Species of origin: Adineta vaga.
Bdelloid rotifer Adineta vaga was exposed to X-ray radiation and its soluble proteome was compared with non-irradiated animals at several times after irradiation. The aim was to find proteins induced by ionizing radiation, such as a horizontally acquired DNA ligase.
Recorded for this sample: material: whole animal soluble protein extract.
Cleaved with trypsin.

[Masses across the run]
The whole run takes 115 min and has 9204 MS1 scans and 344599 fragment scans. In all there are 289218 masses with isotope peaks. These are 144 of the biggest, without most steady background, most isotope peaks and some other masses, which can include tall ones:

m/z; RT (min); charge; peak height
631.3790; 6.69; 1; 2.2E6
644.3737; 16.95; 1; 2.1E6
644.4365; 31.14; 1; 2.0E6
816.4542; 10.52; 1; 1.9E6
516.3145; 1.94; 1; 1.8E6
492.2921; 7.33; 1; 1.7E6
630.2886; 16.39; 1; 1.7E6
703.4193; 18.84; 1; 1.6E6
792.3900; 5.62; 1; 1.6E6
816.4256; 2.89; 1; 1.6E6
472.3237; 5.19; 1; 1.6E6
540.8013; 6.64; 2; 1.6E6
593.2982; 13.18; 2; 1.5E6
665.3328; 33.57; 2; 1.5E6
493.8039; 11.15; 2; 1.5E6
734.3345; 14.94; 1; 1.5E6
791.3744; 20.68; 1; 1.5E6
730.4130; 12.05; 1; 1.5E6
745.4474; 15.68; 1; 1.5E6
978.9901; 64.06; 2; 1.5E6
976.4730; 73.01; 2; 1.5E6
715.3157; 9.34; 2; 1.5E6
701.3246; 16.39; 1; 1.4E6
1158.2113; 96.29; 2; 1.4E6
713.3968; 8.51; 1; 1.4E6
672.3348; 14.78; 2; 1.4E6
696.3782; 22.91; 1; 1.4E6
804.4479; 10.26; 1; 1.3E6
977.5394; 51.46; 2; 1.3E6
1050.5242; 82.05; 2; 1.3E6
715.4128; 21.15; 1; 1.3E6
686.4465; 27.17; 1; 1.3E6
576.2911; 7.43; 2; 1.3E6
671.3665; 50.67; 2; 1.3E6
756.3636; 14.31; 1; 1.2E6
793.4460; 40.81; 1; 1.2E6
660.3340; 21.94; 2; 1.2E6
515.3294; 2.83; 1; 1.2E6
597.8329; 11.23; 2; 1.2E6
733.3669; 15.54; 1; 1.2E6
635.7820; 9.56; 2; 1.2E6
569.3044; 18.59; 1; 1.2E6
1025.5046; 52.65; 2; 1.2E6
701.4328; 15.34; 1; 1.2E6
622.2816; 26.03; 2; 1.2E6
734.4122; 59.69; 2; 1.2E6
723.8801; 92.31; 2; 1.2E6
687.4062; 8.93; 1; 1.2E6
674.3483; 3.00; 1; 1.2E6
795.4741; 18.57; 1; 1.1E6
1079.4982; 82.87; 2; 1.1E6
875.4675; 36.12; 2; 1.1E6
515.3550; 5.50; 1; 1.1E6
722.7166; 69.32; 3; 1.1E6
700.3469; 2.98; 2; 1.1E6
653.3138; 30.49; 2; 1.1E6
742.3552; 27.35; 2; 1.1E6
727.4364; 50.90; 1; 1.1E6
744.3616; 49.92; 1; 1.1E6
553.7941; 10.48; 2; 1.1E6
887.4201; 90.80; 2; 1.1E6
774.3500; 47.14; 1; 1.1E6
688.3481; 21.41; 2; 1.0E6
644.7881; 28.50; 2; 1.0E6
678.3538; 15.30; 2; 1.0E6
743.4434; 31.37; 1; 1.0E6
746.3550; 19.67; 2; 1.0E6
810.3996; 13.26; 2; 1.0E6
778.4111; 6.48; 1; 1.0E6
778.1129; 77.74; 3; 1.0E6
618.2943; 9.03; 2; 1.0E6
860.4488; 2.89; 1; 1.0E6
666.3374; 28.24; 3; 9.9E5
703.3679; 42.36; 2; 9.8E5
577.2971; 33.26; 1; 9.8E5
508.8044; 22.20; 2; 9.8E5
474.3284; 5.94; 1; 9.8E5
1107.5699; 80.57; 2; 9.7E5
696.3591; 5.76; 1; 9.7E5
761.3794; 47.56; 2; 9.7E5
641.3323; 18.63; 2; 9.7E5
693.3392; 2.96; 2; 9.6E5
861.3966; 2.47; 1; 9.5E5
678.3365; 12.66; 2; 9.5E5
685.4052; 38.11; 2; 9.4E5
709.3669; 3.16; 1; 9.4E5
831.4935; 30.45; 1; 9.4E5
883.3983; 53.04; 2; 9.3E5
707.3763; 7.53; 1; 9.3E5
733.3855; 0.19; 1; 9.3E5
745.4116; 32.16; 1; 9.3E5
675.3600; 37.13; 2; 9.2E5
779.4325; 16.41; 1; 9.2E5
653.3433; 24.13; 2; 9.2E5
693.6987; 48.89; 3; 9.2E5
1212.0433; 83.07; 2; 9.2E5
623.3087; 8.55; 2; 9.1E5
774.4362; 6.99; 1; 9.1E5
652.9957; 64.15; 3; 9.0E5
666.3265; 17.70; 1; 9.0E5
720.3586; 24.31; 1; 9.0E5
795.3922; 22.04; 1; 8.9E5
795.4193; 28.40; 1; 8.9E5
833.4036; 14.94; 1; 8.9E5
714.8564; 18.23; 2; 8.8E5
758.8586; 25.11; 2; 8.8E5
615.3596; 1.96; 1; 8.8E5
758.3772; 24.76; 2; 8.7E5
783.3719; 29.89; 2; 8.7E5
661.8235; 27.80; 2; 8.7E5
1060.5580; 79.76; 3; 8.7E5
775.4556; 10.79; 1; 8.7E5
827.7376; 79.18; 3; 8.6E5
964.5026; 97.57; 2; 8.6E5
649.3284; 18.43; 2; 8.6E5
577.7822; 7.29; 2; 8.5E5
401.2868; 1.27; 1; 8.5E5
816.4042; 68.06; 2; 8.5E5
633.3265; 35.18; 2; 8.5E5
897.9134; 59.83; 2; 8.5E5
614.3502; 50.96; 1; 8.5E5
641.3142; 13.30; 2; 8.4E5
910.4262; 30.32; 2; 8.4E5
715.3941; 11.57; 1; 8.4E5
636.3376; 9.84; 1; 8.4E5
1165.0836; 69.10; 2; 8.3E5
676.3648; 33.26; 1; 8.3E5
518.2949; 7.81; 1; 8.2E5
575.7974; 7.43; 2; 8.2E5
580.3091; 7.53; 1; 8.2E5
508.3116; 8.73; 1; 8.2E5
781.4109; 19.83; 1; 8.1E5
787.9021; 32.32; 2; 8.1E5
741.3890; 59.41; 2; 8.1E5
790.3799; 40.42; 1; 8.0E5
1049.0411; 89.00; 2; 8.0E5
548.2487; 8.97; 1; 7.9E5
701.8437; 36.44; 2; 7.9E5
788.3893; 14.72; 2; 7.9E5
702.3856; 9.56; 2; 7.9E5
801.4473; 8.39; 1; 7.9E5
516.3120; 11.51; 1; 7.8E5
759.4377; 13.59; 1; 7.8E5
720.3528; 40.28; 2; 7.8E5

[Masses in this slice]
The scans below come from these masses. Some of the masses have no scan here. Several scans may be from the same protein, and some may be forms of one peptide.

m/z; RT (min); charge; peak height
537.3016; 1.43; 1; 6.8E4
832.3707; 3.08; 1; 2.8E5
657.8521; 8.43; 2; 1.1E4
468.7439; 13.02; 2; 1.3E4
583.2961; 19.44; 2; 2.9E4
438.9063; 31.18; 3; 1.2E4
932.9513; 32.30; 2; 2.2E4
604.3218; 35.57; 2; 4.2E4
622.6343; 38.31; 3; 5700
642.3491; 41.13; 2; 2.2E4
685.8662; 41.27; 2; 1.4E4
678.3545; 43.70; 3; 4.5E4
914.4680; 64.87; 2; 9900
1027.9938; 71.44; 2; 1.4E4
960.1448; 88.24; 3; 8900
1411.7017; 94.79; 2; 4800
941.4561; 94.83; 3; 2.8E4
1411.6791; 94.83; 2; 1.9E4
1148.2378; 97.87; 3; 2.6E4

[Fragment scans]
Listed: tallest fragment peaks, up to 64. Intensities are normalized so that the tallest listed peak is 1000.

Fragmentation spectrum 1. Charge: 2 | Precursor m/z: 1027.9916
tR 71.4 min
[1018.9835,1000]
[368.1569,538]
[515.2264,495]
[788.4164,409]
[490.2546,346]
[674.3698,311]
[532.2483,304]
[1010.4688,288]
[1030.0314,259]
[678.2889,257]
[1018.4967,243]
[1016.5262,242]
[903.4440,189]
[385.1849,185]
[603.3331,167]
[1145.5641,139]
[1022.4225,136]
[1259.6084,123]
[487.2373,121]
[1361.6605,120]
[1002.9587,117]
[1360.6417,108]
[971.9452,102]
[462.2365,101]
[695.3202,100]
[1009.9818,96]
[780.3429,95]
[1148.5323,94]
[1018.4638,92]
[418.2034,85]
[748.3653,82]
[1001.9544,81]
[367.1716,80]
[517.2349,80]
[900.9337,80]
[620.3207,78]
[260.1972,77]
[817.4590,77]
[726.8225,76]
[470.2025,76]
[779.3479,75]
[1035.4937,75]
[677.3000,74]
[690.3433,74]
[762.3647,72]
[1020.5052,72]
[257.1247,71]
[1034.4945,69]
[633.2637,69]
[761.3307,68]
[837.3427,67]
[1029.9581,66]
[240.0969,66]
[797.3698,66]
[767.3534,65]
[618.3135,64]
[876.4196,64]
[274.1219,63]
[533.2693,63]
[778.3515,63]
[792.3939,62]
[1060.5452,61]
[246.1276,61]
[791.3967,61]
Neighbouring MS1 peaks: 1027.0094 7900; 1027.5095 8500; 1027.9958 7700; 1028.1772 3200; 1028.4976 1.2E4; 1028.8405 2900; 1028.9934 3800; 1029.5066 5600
Best candidate: QQQFYTNELDNAIDDIK [0.99]
Peak annotations: parent-18^2 1018.98 | b3-17 368.16 | b4-17 515.23 | y7 788.42 | y4 490.25 | y6 674.37 | b4 532.25 | b5-17 678.29 | y9 1016.53 | y8 903.44 | b3 385.18 | y5 603.33 | y10 1145.56 | b8-17 1022.42 | y11 1259.61 | y12 1360.64 | b5 695.32 | b3-18 367.17 | y2 260.20 | b6-17 779.35 | b5-18 677.30 | y13^2 762.36 | b2 257.12 | b2-17 240.10 | b6-18 778.35

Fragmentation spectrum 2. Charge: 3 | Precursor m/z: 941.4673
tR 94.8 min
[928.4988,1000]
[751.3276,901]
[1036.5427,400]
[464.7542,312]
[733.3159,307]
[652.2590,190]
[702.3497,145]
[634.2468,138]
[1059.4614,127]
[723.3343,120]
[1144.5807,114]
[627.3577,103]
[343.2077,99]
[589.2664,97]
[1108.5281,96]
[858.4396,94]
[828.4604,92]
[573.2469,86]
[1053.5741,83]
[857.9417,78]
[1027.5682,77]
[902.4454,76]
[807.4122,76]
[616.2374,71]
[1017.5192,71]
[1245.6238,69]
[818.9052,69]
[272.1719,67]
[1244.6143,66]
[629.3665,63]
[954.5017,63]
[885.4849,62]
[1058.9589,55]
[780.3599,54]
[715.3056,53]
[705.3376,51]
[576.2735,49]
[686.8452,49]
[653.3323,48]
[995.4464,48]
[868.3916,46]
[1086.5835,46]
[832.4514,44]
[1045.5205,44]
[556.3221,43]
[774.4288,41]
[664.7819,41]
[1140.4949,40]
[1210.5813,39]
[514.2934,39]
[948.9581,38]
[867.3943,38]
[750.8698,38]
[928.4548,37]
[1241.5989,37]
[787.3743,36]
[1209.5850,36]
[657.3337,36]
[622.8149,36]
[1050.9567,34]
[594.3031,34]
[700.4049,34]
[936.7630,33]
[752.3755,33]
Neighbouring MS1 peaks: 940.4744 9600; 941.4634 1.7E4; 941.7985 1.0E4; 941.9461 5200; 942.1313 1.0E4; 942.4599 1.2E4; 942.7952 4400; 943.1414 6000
Best candidate: SGSADSFVPFLTIGAQGC[Carbamidomethyl]VPGFANVAPR [0.99]
Peak annotations: y9 928.50 | b8 751.33 | y20^2 1036.54 | y9^2 464.75 | b8-18 733.32 | b7 652.26 | b7-18 634.25 | a8 723.33 | y6 627.36 | y3 343.21 | b11 1108.53 | y17^2 M+1 858.44 | y17^2 857.94 | y10 1027.57 | y16^2 807.41 | y12 M+1 1245.62 | y2 272.17 | y12 1244.61 | int(PFLTIG) 629.37 | y13^2 686.85 | b10 995.45 | y5 556.32 | y7 774.43 | b12 M+1 1210.58 | y10^2 514.29 | y15^2 750.87 | b12 1209.59 | y12^2 622.81 | y11^2 594.30

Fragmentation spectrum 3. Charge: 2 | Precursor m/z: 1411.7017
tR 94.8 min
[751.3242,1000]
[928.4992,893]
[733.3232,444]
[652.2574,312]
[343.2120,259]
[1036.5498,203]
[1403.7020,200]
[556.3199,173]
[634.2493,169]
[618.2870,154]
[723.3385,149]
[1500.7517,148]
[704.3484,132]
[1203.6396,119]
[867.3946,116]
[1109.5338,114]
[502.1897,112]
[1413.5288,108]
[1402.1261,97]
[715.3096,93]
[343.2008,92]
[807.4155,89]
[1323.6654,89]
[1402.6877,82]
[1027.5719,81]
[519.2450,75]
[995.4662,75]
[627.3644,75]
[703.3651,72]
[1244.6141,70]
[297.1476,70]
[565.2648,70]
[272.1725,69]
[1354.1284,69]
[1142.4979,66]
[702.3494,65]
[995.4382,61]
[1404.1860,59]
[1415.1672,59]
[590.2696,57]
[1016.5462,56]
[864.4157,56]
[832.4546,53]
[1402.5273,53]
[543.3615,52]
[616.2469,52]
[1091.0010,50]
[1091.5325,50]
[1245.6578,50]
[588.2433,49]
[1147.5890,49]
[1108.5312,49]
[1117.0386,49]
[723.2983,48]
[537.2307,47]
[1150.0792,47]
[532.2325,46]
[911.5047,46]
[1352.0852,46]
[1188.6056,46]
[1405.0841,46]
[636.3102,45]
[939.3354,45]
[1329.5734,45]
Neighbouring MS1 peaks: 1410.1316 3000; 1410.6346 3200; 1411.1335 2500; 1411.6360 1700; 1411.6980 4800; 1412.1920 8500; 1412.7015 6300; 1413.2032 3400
Same neutral mass as scan 2, in a different charge state and at about the same time. Shared peaks include scan 2's y3, y5, y6, y9, y10, y12, y16^2 and y20^2.
Best candidate: SGSADSFVPFLTIGAQGC[Carbamidomethyl]VPGFANVAPR [0.90]
Peak annotations: b8 751.32 | y9 928.50 | b8-18 733.32 | b7 652.26 | y3 343.21 | y20^2 1036.55 | y5 556.32 | b7-18 634.25 | y15 1500.75 | int(TIGA) 343.20 | y16^2 807.42 | parent-18^2 1402.69 | y10 1027.57 | y6 627.36 | y12 1244.61 | y2 272.17 | b10 995.44 | b11 1108.53

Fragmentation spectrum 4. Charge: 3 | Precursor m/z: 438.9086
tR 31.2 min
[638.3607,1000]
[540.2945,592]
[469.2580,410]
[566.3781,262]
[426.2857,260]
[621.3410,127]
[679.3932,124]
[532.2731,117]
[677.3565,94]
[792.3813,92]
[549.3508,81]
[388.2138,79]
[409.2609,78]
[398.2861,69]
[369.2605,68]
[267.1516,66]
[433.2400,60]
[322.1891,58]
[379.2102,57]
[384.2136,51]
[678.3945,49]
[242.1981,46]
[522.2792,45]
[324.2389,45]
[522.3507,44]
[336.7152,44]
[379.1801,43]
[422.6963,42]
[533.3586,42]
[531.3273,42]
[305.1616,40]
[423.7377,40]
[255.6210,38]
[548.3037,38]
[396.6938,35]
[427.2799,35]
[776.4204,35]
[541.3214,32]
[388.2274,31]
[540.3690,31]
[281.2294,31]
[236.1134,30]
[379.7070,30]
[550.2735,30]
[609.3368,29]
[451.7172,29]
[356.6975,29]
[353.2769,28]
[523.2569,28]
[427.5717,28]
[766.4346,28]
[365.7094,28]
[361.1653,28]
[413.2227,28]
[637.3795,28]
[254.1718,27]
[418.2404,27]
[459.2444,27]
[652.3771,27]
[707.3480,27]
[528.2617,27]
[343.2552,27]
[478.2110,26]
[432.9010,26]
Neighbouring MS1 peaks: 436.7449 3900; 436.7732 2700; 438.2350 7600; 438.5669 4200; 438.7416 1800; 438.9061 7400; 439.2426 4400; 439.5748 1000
Best candidate: RIVGPDHAFFR [0.99]
Peak annotations: b6 638.36 | y4 540.29 | y3 469.26 | b4 426.29 | b6-17 621.34 | y5 677.36 | y6 792.38 | b7^2 388.21 | b4-17 409.26 | a4 398.29 | b3 369.26 | parent-17^3 433.24 | y2 322.19 | b7-18^2 379.21 | a2 242.20 | y2-17 305.16 | b8^2 423.74 | y6^2 396.69 | b7-17^2 379.71 | y9^2 523.26 | parent-18^3 432.90

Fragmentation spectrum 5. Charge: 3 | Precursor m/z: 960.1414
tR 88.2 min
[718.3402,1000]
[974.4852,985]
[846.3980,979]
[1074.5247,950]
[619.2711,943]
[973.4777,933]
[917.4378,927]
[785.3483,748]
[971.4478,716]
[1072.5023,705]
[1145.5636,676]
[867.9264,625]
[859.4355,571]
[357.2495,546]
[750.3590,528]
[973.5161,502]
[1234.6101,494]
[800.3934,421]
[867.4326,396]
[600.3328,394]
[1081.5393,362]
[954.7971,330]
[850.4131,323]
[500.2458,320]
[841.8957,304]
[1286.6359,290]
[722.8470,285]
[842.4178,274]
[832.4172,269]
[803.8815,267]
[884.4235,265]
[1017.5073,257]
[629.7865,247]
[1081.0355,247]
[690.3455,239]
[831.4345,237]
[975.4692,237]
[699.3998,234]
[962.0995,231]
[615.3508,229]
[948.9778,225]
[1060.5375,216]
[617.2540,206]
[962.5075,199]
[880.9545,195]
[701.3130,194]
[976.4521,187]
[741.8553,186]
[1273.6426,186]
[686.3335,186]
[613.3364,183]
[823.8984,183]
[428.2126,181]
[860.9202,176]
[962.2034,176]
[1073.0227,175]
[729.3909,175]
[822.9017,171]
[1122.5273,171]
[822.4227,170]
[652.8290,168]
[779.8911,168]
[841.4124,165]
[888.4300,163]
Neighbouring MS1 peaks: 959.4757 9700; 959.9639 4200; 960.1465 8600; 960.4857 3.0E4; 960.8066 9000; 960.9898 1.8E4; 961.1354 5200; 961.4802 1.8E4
Best candidate: FDIDQVQAGFISINNAATNC[Carbamidomethyl]VDQPLK [0.99]
Peak annotations: b6 718.34 | y8 M+1 974.49 | b7 846.40 | y9 1074.52 | b5 619.27 | y8 973.48 | b8 917.44 | y10 1145.56 | y7 859.44 | y3 357.25 | b11 1234.61 | y5 600.33 | y20^2 M+1 1081.54 | y13^2 722.85 | y20^2 1081.04 | a6 690.35 | y6 699.40 | b6-17 701.31 | y15^2 822.90

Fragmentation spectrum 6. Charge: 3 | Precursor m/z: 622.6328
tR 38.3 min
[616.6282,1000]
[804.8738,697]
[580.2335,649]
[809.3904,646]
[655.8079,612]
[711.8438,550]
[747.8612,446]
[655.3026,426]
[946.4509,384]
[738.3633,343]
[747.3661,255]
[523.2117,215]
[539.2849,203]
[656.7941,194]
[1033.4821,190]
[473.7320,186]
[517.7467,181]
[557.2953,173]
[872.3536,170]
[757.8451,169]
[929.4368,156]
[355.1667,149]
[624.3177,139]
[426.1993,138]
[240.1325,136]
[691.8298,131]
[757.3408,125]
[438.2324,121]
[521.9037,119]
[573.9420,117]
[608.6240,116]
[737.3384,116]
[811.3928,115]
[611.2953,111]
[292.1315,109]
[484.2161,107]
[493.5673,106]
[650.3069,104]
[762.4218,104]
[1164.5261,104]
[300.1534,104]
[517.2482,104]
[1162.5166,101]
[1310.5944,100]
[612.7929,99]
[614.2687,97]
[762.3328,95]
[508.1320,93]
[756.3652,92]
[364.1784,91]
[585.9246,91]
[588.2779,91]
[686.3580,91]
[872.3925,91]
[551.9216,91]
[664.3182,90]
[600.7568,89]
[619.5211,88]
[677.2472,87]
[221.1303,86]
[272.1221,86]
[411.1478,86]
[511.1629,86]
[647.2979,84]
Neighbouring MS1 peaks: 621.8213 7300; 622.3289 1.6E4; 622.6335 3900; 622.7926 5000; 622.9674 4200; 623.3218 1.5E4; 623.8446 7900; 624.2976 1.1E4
Best candidate: EKDALFESHANWYQK [0.99]
Peak annotations: parent-18^3 616.63 | y13^2 804.87 | y6 809.39 | y10^2 M+1 655.81 | y11^2 711.84 | y12^2 M+1 747.86 | y10^2 655.30 | y7 946.45 | y5 738.36 | y12^2 747.37 | b5-18 539.28 | y8 1033.48 | y7^2 473.73 | b5 557.30 | y7-17 929.44 | b3-18 355.17 | y4 624.32 | b4-18 426.20 | b2-18 240.13 | y3 438.23 | int(YQ) 292.13 | int(DAL) 300.15 | y8^2 517.25 | y9 1162.52 | b11-18^2 612.79 | b6-18 686.36

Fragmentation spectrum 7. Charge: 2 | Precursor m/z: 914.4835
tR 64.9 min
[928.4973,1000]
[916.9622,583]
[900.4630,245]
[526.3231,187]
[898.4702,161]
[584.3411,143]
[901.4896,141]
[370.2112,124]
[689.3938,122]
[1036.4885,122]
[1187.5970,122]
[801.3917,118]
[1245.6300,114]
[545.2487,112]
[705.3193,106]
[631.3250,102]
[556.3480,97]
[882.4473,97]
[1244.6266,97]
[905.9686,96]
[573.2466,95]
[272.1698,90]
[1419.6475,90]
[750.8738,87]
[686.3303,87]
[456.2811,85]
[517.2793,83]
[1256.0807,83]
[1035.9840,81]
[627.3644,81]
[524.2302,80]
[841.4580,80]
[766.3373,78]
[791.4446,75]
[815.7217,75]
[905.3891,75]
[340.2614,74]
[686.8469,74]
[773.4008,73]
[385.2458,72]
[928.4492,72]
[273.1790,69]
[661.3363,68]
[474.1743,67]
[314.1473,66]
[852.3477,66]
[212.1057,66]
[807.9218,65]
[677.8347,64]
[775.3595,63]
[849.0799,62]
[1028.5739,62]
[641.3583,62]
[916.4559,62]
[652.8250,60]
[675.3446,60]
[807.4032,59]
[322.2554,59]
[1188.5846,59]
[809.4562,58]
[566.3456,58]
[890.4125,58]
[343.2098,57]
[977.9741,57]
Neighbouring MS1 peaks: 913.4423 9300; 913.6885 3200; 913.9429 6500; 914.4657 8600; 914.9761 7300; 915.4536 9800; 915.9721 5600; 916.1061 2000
Against scan 2, the neutral mass is about 994.43 Da lighter. Shared peaks include that scan's y2, y3, y6, y9, y12, y13^2, y15^2 and y16^2.
Best candidate: LTIGAQGC[Carbamidomethyl]VPGFANVAPR [0.99]
Peak annotations: y9 928.50 | b9 900.46 | b6 584.34 | int(IGAQ) 370.21 | y11 1187.60 | b8 801.39 | y12 M+1 1245.63 | a6 556.35 | b9-18 882.45 | y12 1244.63 | parent-17^2 905.97 | y2 272.17 | y15^2 750.87 | b5 456.28 | y6 627.36 | y13^2 686.85 | a8 773.40 | b4 385.25 | int(GAQG) 314.15 | b7 641.36 | y16^2 807.40 | y3 343.21

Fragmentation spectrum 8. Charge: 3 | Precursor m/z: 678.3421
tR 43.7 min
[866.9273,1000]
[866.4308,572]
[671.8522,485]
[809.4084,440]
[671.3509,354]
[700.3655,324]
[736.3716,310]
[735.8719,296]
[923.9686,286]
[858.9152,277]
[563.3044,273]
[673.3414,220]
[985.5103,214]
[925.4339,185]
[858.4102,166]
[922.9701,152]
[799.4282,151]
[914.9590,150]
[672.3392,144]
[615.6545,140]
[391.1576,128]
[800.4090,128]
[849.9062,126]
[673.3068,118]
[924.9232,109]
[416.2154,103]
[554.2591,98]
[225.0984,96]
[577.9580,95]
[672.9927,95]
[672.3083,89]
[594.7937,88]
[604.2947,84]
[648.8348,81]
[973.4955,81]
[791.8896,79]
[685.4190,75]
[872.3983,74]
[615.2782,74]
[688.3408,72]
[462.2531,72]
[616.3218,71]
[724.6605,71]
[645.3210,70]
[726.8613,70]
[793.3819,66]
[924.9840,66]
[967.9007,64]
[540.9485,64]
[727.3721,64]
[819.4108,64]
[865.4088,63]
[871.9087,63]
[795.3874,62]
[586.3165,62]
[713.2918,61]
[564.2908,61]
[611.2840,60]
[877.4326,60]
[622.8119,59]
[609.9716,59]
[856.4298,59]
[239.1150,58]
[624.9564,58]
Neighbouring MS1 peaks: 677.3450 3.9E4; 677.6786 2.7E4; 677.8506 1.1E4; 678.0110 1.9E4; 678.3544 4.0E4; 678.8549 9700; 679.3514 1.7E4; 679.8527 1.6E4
Best candidate: STINFEGNK[Carbamidomethyl]WVHTSIDK [0.70]
Peak annotations: y14^2 M+1 866.93 | y14^2 866.43 | y11^2 M+1 671.85 | y13^2 809.41 | y11^2 671.35 | y6 700.37 | y5 563.30 | y8 985.51 | y15^2 922.97 | y7 799.43 | parent-18^3 672.34 | y13-18^2 800.41 | b4 416.22 | y14^3 577.96 | y16^2 973.50 | y4 462.25 | b12-18^2 726.86 | b15-18^2 877.43

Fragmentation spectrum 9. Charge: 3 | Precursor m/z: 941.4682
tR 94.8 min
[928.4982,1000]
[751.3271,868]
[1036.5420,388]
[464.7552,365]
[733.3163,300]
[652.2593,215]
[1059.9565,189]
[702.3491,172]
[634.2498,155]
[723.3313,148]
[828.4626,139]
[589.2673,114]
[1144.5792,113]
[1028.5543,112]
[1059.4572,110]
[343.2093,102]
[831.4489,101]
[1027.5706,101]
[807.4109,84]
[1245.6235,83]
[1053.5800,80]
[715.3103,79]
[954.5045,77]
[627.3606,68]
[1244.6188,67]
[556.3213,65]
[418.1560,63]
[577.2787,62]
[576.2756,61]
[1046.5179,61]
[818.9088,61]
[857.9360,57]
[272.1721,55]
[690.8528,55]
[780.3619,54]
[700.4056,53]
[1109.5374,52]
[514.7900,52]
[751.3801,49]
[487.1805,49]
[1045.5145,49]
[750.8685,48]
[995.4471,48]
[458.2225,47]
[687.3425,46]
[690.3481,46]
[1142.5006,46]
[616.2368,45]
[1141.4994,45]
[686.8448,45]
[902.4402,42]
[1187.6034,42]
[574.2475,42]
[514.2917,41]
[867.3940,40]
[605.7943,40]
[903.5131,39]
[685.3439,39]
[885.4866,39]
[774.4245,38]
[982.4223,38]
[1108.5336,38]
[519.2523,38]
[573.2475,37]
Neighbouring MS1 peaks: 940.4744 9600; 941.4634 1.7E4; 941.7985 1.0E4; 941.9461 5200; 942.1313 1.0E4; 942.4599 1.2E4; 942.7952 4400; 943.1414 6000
Same precursor as scan 2 and at about the same time. The peaks in common include scan 2's y10, y10^2, y12, y13^2, y15^2, y16^2, y17^2 and y20^2.
Best candidate: SGSADSFVPFLTIGAQGC[Carbamidomethyl]VPGFANVAPR [0.99]
Peak annotations: y9 928.50 | b8 751.33 | y20^2 1036.54 | y9^2 464.76 | b8-18 733.32 | b7 652.26 | b7-18 634.25 | a8 723.33 | y3 343.21 | y8 831.45 | y10 1027.57 | y16^2 807.41 | y12 M+1 1245.62 | y6 627.36 | y12 1244.62 | y5 556.32 | b5 418.16 | y17^2 857.94 | y2 272.17 | y10^2 M+1 514.79 | b6-18 487.18 | y15^2 750.87 | b10 995.45 | y13^2 M+1 687.34 | y13^2 686.84 | y11 1187.60 | y10^2 514.29 | y7 774.42 | b11 1108.53

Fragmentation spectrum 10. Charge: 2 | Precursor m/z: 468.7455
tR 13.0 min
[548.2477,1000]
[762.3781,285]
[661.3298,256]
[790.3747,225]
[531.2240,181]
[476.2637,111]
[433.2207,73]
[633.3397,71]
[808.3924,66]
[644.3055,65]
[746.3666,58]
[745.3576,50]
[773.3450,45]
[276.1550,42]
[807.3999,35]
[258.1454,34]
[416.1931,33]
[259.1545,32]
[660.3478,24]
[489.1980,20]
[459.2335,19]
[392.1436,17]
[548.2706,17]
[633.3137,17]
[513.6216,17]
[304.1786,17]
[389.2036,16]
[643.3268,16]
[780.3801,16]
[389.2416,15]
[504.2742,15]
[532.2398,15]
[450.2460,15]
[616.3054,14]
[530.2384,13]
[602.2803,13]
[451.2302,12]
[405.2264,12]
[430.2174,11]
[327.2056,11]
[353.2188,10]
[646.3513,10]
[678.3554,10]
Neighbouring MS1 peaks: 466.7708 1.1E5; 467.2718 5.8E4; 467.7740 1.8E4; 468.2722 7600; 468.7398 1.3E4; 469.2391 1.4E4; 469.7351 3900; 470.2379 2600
Best candidate: RFEDLEK [0.95]
Peak annotations: b4 548.25 | y6-18 762.38 | b5 661.33 | b6 790.37 | b4-17 531.22 | b3 433.22 | a5 633.34 | b5-17 644.31 | b6-17 773.35 | y2 276.16 | y2-18 258.15 | b3-17 416.19 | int(FED) 392.14 | y5 633.31 | b2 304.18 | b5-18 643.33 | y6 780.38 | y3 389.24 | y4 504.27 | b4-18 530.24 | a3 405.23

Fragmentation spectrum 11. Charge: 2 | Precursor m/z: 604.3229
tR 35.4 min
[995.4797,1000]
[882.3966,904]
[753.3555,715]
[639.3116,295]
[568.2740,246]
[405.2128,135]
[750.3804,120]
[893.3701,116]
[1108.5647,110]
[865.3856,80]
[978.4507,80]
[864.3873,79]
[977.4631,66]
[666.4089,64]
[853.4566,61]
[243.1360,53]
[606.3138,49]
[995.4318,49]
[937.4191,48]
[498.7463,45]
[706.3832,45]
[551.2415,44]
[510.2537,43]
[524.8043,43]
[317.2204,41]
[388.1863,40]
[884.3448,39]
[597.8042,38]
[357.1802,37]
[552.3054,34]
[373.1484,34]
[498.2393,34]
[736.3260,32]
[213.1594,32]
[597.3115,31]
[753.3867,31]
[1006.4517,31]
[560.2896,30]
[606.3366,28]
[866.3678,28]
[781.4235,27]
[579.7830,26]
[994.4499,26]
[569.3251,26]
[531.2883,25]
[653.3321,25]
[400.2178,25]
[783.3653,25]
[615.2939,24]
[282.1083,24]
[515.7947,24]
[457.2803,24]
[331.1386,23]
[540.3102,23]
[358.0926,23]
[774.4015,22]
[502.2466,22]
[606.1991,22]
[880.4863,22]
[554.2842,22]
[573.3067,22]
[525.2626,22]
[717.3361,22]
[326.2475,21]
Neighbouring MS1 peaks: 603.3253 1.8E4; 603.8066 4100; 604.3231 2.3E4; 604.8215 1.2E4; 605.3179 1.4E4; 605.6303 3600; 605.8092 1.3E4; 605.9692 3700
Best candidate: VILENAYTER [0.99]
Peak annotations: y8 995.48 | y7 882.40 | y6 753.36 | y5 639.31 | y4 568.27 | y3 405.21 | y9 1108.56 | y7-18 M+1 865.39 | y8-17 978.45 | y7-18 864.39 | y8-18 977.46 | int(LE) 243.14 | y4-17 551.24 | y3-17 388.19 | int(LEN) 357.18 | b5-17 552.31 | y8^2 498.24 | y6-17 736.33 | b2 213.16 | b5 569.33 | b3 326.25

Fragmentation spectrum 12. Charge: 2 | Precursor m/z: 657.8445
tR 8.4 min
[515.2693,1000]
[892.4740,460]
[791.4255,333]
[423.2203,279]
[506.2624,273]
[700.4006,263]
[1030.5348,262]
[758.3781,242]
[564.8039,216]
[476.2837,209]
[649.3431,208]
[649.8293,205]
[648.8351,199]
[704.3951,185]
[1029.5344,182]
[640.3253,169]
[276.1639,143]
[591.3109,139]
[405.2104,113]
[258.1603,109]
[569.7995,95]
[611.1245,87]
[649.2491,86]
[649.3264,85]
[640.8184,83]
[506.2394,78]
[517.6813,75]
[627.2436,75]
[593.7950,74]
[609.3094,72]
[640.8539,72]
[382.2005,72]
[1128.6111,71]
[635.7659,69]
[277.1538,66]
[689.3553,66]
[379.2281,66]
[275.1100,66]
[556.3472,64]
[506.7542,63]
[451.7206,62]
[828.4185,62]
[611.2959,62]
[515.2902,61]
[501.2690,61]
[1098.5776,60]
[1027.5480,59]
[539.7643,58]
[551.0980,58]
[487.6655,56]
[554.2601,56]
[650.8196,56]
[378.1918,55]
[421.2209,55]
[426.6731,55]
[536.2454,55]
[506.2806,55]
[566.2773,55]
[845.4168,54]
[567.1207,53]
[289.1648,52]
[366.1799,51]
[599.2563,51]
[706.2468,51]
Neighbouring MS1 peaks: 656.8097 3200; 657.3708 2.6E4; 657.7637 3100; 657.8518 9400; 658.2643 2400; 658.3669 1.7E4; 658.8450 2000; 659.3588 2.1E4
Best candidate: WVHTSIDK[Carbamidomethyl]SGK [0.65]; alternatively WVHTSIDKSGK[Carbamidomethyl] [0.05]
Peak annotations for the leading candidate: y9^2 515.27 | y8 892.47 | y7 791.43 | b3 423.22 | y9-18^2 506.26 | y10^2 564.80 | y4 476.28 | parent-18^2 648.84 | y6 704.40 | y9 1029.53 | y5 591.31 | a2 258.16 | parent-17^2 649.33 | y10 1128.61 | y9-17^2 506.75 | b5 611.30 | int(SIDK[Carbamidomethyl]) 501.27

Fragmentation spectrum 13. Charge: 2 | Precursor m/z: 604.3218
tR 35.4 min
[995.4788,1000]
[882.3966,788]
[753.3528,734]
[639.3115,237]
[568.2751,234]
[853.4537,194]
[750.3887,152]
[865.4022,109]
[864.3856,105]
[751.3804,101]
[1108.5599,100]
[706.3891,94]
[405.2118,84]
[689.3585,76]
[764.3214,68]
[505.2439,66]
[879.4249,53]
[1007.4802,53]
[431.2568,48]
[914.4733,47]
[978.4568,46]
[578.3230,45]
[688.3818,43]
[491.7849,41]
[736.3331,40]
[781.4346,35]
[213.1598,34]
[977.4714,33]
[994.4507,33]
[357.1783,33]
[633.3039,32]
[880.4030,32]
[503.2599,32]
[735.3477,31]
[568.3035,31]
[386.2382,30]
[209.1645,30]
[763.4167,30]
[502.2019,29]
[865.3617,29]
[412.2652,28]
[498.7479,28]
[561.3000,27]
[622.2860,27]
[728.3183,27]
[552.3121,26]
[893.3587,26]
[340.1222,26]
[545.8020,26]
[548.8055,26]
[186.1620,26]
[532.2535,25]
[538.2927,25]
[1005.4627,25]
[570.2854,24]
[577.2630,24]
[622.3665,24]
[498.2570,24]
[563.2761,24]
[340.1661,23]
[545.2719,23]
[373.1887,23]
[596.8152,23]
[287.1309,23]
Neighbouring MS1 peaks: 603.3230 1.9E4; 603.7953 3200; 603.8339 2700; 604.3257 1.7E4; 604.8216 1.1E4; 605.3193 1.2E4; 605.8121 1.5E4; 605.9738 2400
The same precursor as scan 11 and at about the same time. Shared peaks include that scan's b2, y3, y4, y5, y6, y7, y8 and y9.
Best candidate: VILENAYTER [0.99]
Peak annotations: y8 995.48 | y7 882.40 | y6 753.35 | y5 639.31 | y4 568.28 | y7-18 864.39 | y9 1108.56 | y3 405.21 | y8-17 978.46 | y6-17 736.33 | b2 213.16 | y8-18 977.47 | int(LEN) 357.18 | y6-18 735.35 | y7-17 865.36 | y5-17 622.29 | y2-17 287.13

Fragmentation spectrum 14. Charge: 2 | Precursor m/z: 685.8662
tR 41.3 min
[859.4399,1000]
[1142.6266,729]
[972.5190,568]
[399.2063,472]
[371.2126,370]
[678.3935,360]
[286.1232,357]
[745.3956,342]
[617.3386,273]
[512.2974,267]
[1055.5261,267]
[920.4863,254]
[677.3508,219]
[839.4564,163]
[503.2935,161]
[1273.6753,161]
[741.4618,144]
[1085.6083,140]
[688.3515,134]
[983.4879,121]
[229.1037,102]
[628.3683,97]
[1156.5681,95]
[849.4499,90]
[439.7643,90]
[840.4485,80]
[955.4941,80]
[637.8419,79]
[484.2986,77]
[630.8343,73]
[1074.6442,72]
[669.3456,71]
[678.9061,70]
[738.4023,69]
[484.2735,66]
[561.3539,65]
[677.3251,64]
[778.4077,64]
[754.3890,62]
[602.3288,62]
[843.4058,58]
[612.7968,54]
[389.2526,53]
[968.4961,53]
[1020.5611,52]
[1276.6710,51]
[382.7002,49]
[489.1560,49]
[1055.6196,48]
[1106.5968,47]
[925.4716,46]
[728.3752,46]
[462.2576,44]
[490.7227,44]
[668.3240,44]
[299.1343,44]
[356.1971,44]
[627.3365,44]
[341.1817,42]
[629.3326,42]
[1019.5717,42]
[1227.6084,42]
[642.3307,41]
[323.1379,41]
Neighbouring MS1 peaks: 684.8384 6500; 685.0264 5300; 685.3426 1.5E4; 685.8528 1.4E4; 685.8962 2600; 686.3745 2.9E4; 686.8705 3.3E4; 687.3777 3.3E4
Best candidate: unassigned

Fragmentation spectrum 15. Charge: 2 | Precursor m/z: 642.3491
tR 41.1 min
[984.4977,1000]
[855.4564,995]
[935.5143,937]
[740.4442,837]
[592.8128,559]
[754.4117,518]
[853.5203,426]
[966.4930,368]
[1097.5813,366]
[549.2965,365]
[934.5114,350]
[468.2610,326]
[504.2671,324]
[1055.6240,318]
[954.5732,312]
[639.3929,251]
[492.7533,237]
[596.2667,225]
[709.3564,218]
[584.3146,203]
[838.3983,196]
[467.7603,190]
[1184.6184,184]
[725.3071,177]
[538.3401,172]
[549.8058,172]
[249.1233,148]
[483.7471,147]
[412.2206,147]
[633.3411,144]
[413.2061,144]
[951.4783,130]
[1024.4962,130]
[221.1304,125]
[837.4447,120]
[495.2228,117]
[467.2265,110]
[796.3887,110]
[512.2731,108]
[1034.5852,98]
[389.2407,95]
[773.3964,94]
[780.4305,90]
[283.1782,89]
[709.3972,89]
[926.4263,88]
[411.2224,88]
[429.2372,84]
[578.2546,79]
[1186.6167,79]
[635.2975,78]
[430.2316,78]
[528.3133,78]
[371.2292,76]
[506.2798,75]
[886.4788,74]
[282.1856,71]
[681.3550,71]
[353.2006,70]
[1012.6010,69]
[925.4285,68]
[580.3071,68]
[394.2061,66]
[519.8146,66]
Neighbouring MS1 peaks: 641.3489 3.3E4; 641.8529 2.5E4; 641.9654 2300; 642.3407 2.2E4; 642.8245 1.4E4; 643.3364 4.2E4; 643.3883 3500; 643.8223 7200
Best candidate: VSIETIHDELK [0.99]
Peak annotations: y8 984.50 | y7 855.46 | y10^2 592.81 | y6 754.41 | y8-18 966.49 | y9 1097.58 | y9^2 549.30 | y4 504.27 | y8^2 492.75 | y10 1184.62 | y8-18^2 483.75 | parent-18^2 633.34 | b9 1024.50 | y7-18 837.44 | int(IHDE) 495.22 | int(TIHD) 467.23 | b5-18 512.27 | y3 389.24 | b7 780.43 | b4-18 411.22 | b4 429.24 | y3-18 371.23

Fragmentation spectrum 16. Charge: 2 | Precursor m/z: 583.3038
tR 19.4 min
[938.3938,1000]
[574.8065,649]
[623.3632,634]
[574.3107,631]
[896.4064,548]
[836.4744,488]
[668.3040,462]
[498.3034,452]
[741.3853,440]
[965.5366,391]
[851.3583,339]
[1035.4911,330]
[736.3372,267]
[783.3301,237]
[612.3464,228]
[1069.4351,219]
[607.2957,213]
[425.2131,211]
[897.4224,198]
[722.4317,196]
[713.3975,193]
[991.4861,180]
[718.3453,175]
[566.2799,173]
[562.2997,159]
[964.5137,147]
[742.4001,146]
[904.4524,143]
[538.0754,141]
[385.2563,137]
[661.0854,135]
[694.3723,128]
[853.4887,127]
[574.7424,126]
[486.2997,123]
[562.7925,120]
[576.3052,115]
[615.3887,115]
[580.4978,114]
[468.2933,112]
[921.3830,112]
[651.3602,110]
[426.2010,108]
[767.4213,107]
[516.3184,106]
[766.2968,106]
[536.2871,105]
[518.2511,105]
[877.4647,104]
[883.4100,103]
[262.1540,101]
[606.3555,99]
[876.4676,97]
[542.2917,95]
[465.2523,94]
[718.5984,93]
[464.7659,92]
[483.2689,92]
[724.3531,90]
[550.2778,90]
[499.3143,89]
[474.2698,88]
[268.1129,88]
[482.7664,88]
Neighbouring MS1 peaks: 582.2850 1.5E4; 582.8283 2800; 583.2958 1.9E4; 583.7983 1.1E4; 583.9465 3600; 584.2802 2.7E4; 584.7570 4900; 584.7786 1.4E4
Best candidate: IRLDNEYSR [0.99]
Peak annotations: y7 896.41 | y5 668.30 | b4 498.30 | b6 741.39 | y8-17 1035.49 | y6 783.33 | b5 612.35 | y3 425.21 | a6 713.40 | b8 991.49 | b7 904.45 | y6-17 766.30 | y8-17^2 518.25 | y2 262.15 | b6-17 724.35
Another precursor seems to contribute: SLQNVHTPIR, charge 2, m/z 582.83; its peaks: y3 385.26 | y4 486.30 | b5 542.29 | y5 623.36 | y6 722.43 | y7 836.47

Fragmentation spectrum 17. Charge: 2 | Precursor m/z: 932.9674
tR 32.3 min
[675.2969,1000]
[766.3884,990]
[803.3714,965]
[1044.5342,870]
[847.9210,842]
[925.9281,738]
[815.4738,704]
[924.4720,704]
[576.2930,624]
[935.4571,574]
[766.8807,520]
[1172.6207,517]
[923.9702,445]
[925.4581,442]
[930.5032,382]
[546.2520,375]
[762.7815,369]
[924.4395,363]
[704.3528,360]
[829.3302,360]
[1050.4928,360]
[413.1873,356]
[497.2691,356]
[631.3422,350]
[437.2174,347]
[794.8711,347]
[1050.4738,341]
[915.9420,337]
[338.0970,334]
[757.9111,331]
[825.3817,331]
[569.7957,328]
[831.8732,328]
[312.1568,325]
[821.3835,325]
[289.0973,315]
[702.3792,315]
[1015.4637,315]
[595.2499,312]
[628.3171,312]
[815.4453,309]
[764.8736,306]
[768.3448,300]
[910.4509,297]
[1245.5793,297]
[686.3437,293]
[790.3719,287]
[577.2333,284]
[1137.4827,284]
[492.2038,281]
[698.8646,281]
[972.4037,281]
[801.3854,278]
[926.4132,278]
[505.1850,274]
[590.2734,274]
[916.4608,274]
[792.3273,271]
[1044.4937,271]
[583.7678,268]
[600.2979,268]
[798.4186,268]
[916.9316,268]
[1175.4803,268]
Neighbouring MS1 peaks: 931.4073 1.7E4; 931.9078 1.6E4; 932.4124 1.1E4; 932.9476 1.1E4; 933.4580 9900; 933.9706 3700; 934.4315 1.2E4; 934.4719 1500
Best candidate: AVYETEKNDLANEQIK [0.65]; alternatively AVYETEKNDLANEQLK [0.30]
Peak annotations for the leading candidate: b6-18 675.30 | y13^2 766.39 | b14^2 803.37 | y9 1044.53 | y14^2 847.92 | y7 815.47 | parent-18^2 M+1 924.47 | b8 935.46 | y10 1172.62 | parent-18^2 923.97 | y8 930.50 | b5-18 546.25 | parent-17^2 924.44 | y5 631.34 | b14-17^2 794.87 | b9 1050.47 | y6 702.38

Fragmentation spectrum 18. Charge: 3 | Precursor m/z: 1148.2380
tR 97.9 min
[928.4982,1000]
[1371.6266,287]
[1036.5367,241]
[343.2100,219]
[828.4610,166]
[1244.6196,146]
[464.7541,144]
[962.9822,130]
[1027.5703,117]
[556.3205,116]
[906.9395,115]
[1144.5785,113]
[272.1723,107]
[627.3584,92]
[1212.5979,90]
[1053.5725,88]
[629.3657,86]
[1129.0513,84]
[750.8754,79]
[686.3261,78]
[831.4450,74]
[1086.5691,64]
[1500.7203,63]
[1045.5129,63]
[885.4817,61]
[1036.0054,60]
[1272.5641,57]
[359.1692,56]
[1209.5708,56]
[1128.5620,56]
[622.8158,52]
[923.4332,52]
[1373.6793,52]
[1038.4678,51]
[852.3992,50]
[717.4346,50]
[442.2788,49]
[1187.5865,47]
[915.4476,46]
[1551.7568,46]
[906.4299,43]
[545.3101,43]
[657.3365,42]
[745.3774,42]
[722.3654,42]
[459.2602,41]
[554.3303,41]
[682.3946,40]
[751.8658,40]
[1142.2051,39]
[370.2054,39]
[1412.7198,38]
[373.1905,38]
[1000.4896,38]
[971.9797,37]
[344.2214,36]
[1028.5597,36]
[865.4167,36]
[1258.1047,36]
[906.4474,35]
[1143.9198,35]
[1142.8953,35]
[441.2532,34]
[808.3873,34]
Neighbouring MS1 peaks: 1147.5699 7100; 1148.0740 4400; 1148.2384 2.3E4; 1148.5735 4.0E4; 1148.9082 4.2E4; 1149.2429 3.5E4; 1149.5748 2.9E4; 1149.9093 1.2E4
Compared with scan 3, the neutral mass is about 620.30 Da heavier. Recurring here: scan 3's y3, y5, y6, y9, y10, y12, y15 and y20^2. Moved by the same mass: that scan's b7 to 1272.56 (b12 here), b8 to 1371.63 (b13 here).
Best candidate: QFTLMSGSADSFVPFLTIGAQGC[Carbamidomethyl]VPGFANVAPR [0.99]
Peak annotations: y9 928.50 | b13 1371.63 | y20^2 1036.54 | y3 343.21 | y12 1244.62 | y9^2 464.75 | y10 1027.57 | y5 556.32 | y2 272.17 | y6 627.36 | int(PFLTIG) 629.37 | y15^2 750.88 | y8 831.45 | y15 1500.72 | b12 1272.56 | b3-18 359.17 | y12^2 622.82 | b9 923.43 | b10 1038.47 | b8 852.40 | y4 442.28 | y11 1187.59 | y14^2 722.37 | int(PFLT) 459.26 | int(PGFA) 373.19

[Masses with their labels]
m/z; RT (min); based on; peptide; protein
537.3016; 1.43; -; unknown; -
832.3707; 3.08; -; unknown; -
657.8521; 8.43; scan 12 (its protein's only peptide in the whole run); WVHTSIDK[Carbamidomethyl]SGK (uncertain); Lipocalin/cytosolic fatty-acid binding domain-containing protein (A0A814P349), if the peptide is right (rests on one peptide)
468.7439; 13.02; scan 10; RFEDLEK; LTD domain-containing protein (A0A813T2N3)
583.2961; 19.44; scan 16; IRLDNEYSR; LTD domain-containing protein (A0A813T2N3)
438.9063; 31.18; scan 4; RIVGPDHAFFR; Dihydrodipicolinate synthase (A0A813SVH8)
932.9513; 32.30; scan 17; AVYETEKNDLANEQIK (I or L uncertain); LTD domain-containing protein (A0A813T2N3)
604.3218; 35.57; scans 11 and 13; VILENAYTER; LTD domain-containing protein (A0A813T2N3)
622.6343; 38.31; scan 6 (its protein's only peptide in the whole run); EKDALFESHANWYQK; NADH dehydrogenase [ubiquinone] 1 beta subcomplex subunit 10 (A0A814ZRW9) (rests on one peptide)
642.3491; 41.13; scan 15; VSIETIHDELK; LTD domain-containing protein (A0A813T2N3)
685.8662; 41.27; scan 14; unknown; -
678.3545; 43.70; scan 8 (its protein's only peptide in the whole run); STINFEGNK[Carbamidomethyl]WVHTSIDK (uncertain); Lipocalin/cytosolic fatty-acid binding domain-containing protein (A0A814P349), if the peptide is right (rests on one peptide)
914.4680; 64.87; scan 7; LTIGAQGC[Carbamidomethyl]VPGFANVAPR; Dihydrodipicolinate synthase (A0A813SVH8)
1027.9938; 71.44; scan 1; QQQFYTNELDNAIDDIK; LTD domain-containing protein (A0A813T2N3)
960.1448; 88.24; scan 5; FDIDQVQAGFISINNAATNC[Carbamidomethyl]VDQPLK; LTD domain-containing protein (A0A813T2N3)
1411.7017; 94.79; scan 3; SGSADSFVPFLTIGAQGC[Carbamidomethyl]VPGFANVAPR; Dihydrodipicolinate synthase (A0A813SVH8)
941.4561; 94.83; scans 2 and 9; SGSADSFVPFLTIGAQGC[Carbamidomethyl]VPGFANVAPR; Dihydrodipicolinate synthase (A0A813SVH8)
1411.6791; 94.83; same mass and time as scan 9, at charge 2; SGSADSFVPFLTIGAQGC[Carbamidomethyl]VPGFANVAPR; Dihydrodipicolinate synthase (A0A813SVH8)
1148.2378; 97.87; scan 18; QFTLMSGSADSFVPFLTIGAQGC[Carbamidomethyl]VPGFANVAPR; Dihydrodipicolinate synthase (A0A813SVH8)

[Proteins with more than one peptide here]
- Scans 1, 5, 10, 11, 13, 15, 16 and 17: 7 peptides of LTD domain-containing protein (EDS130_LOCUS5119, A0A813T2N3, Adineta ricciae). These scans cover residues 198-204, 253-285, 297-306, 331-341, 376-384 and 500-525 of its 609 residues.
- Scans 2, 3, 4, 7, 9 and 18: 4 peptides of Dihydrodipicolinate synthase (EDS130_LOCUS5063, A0A813SVH8, Adineta ricciae). These scans cover residues 198-230 and 256-266 of its 320 residues.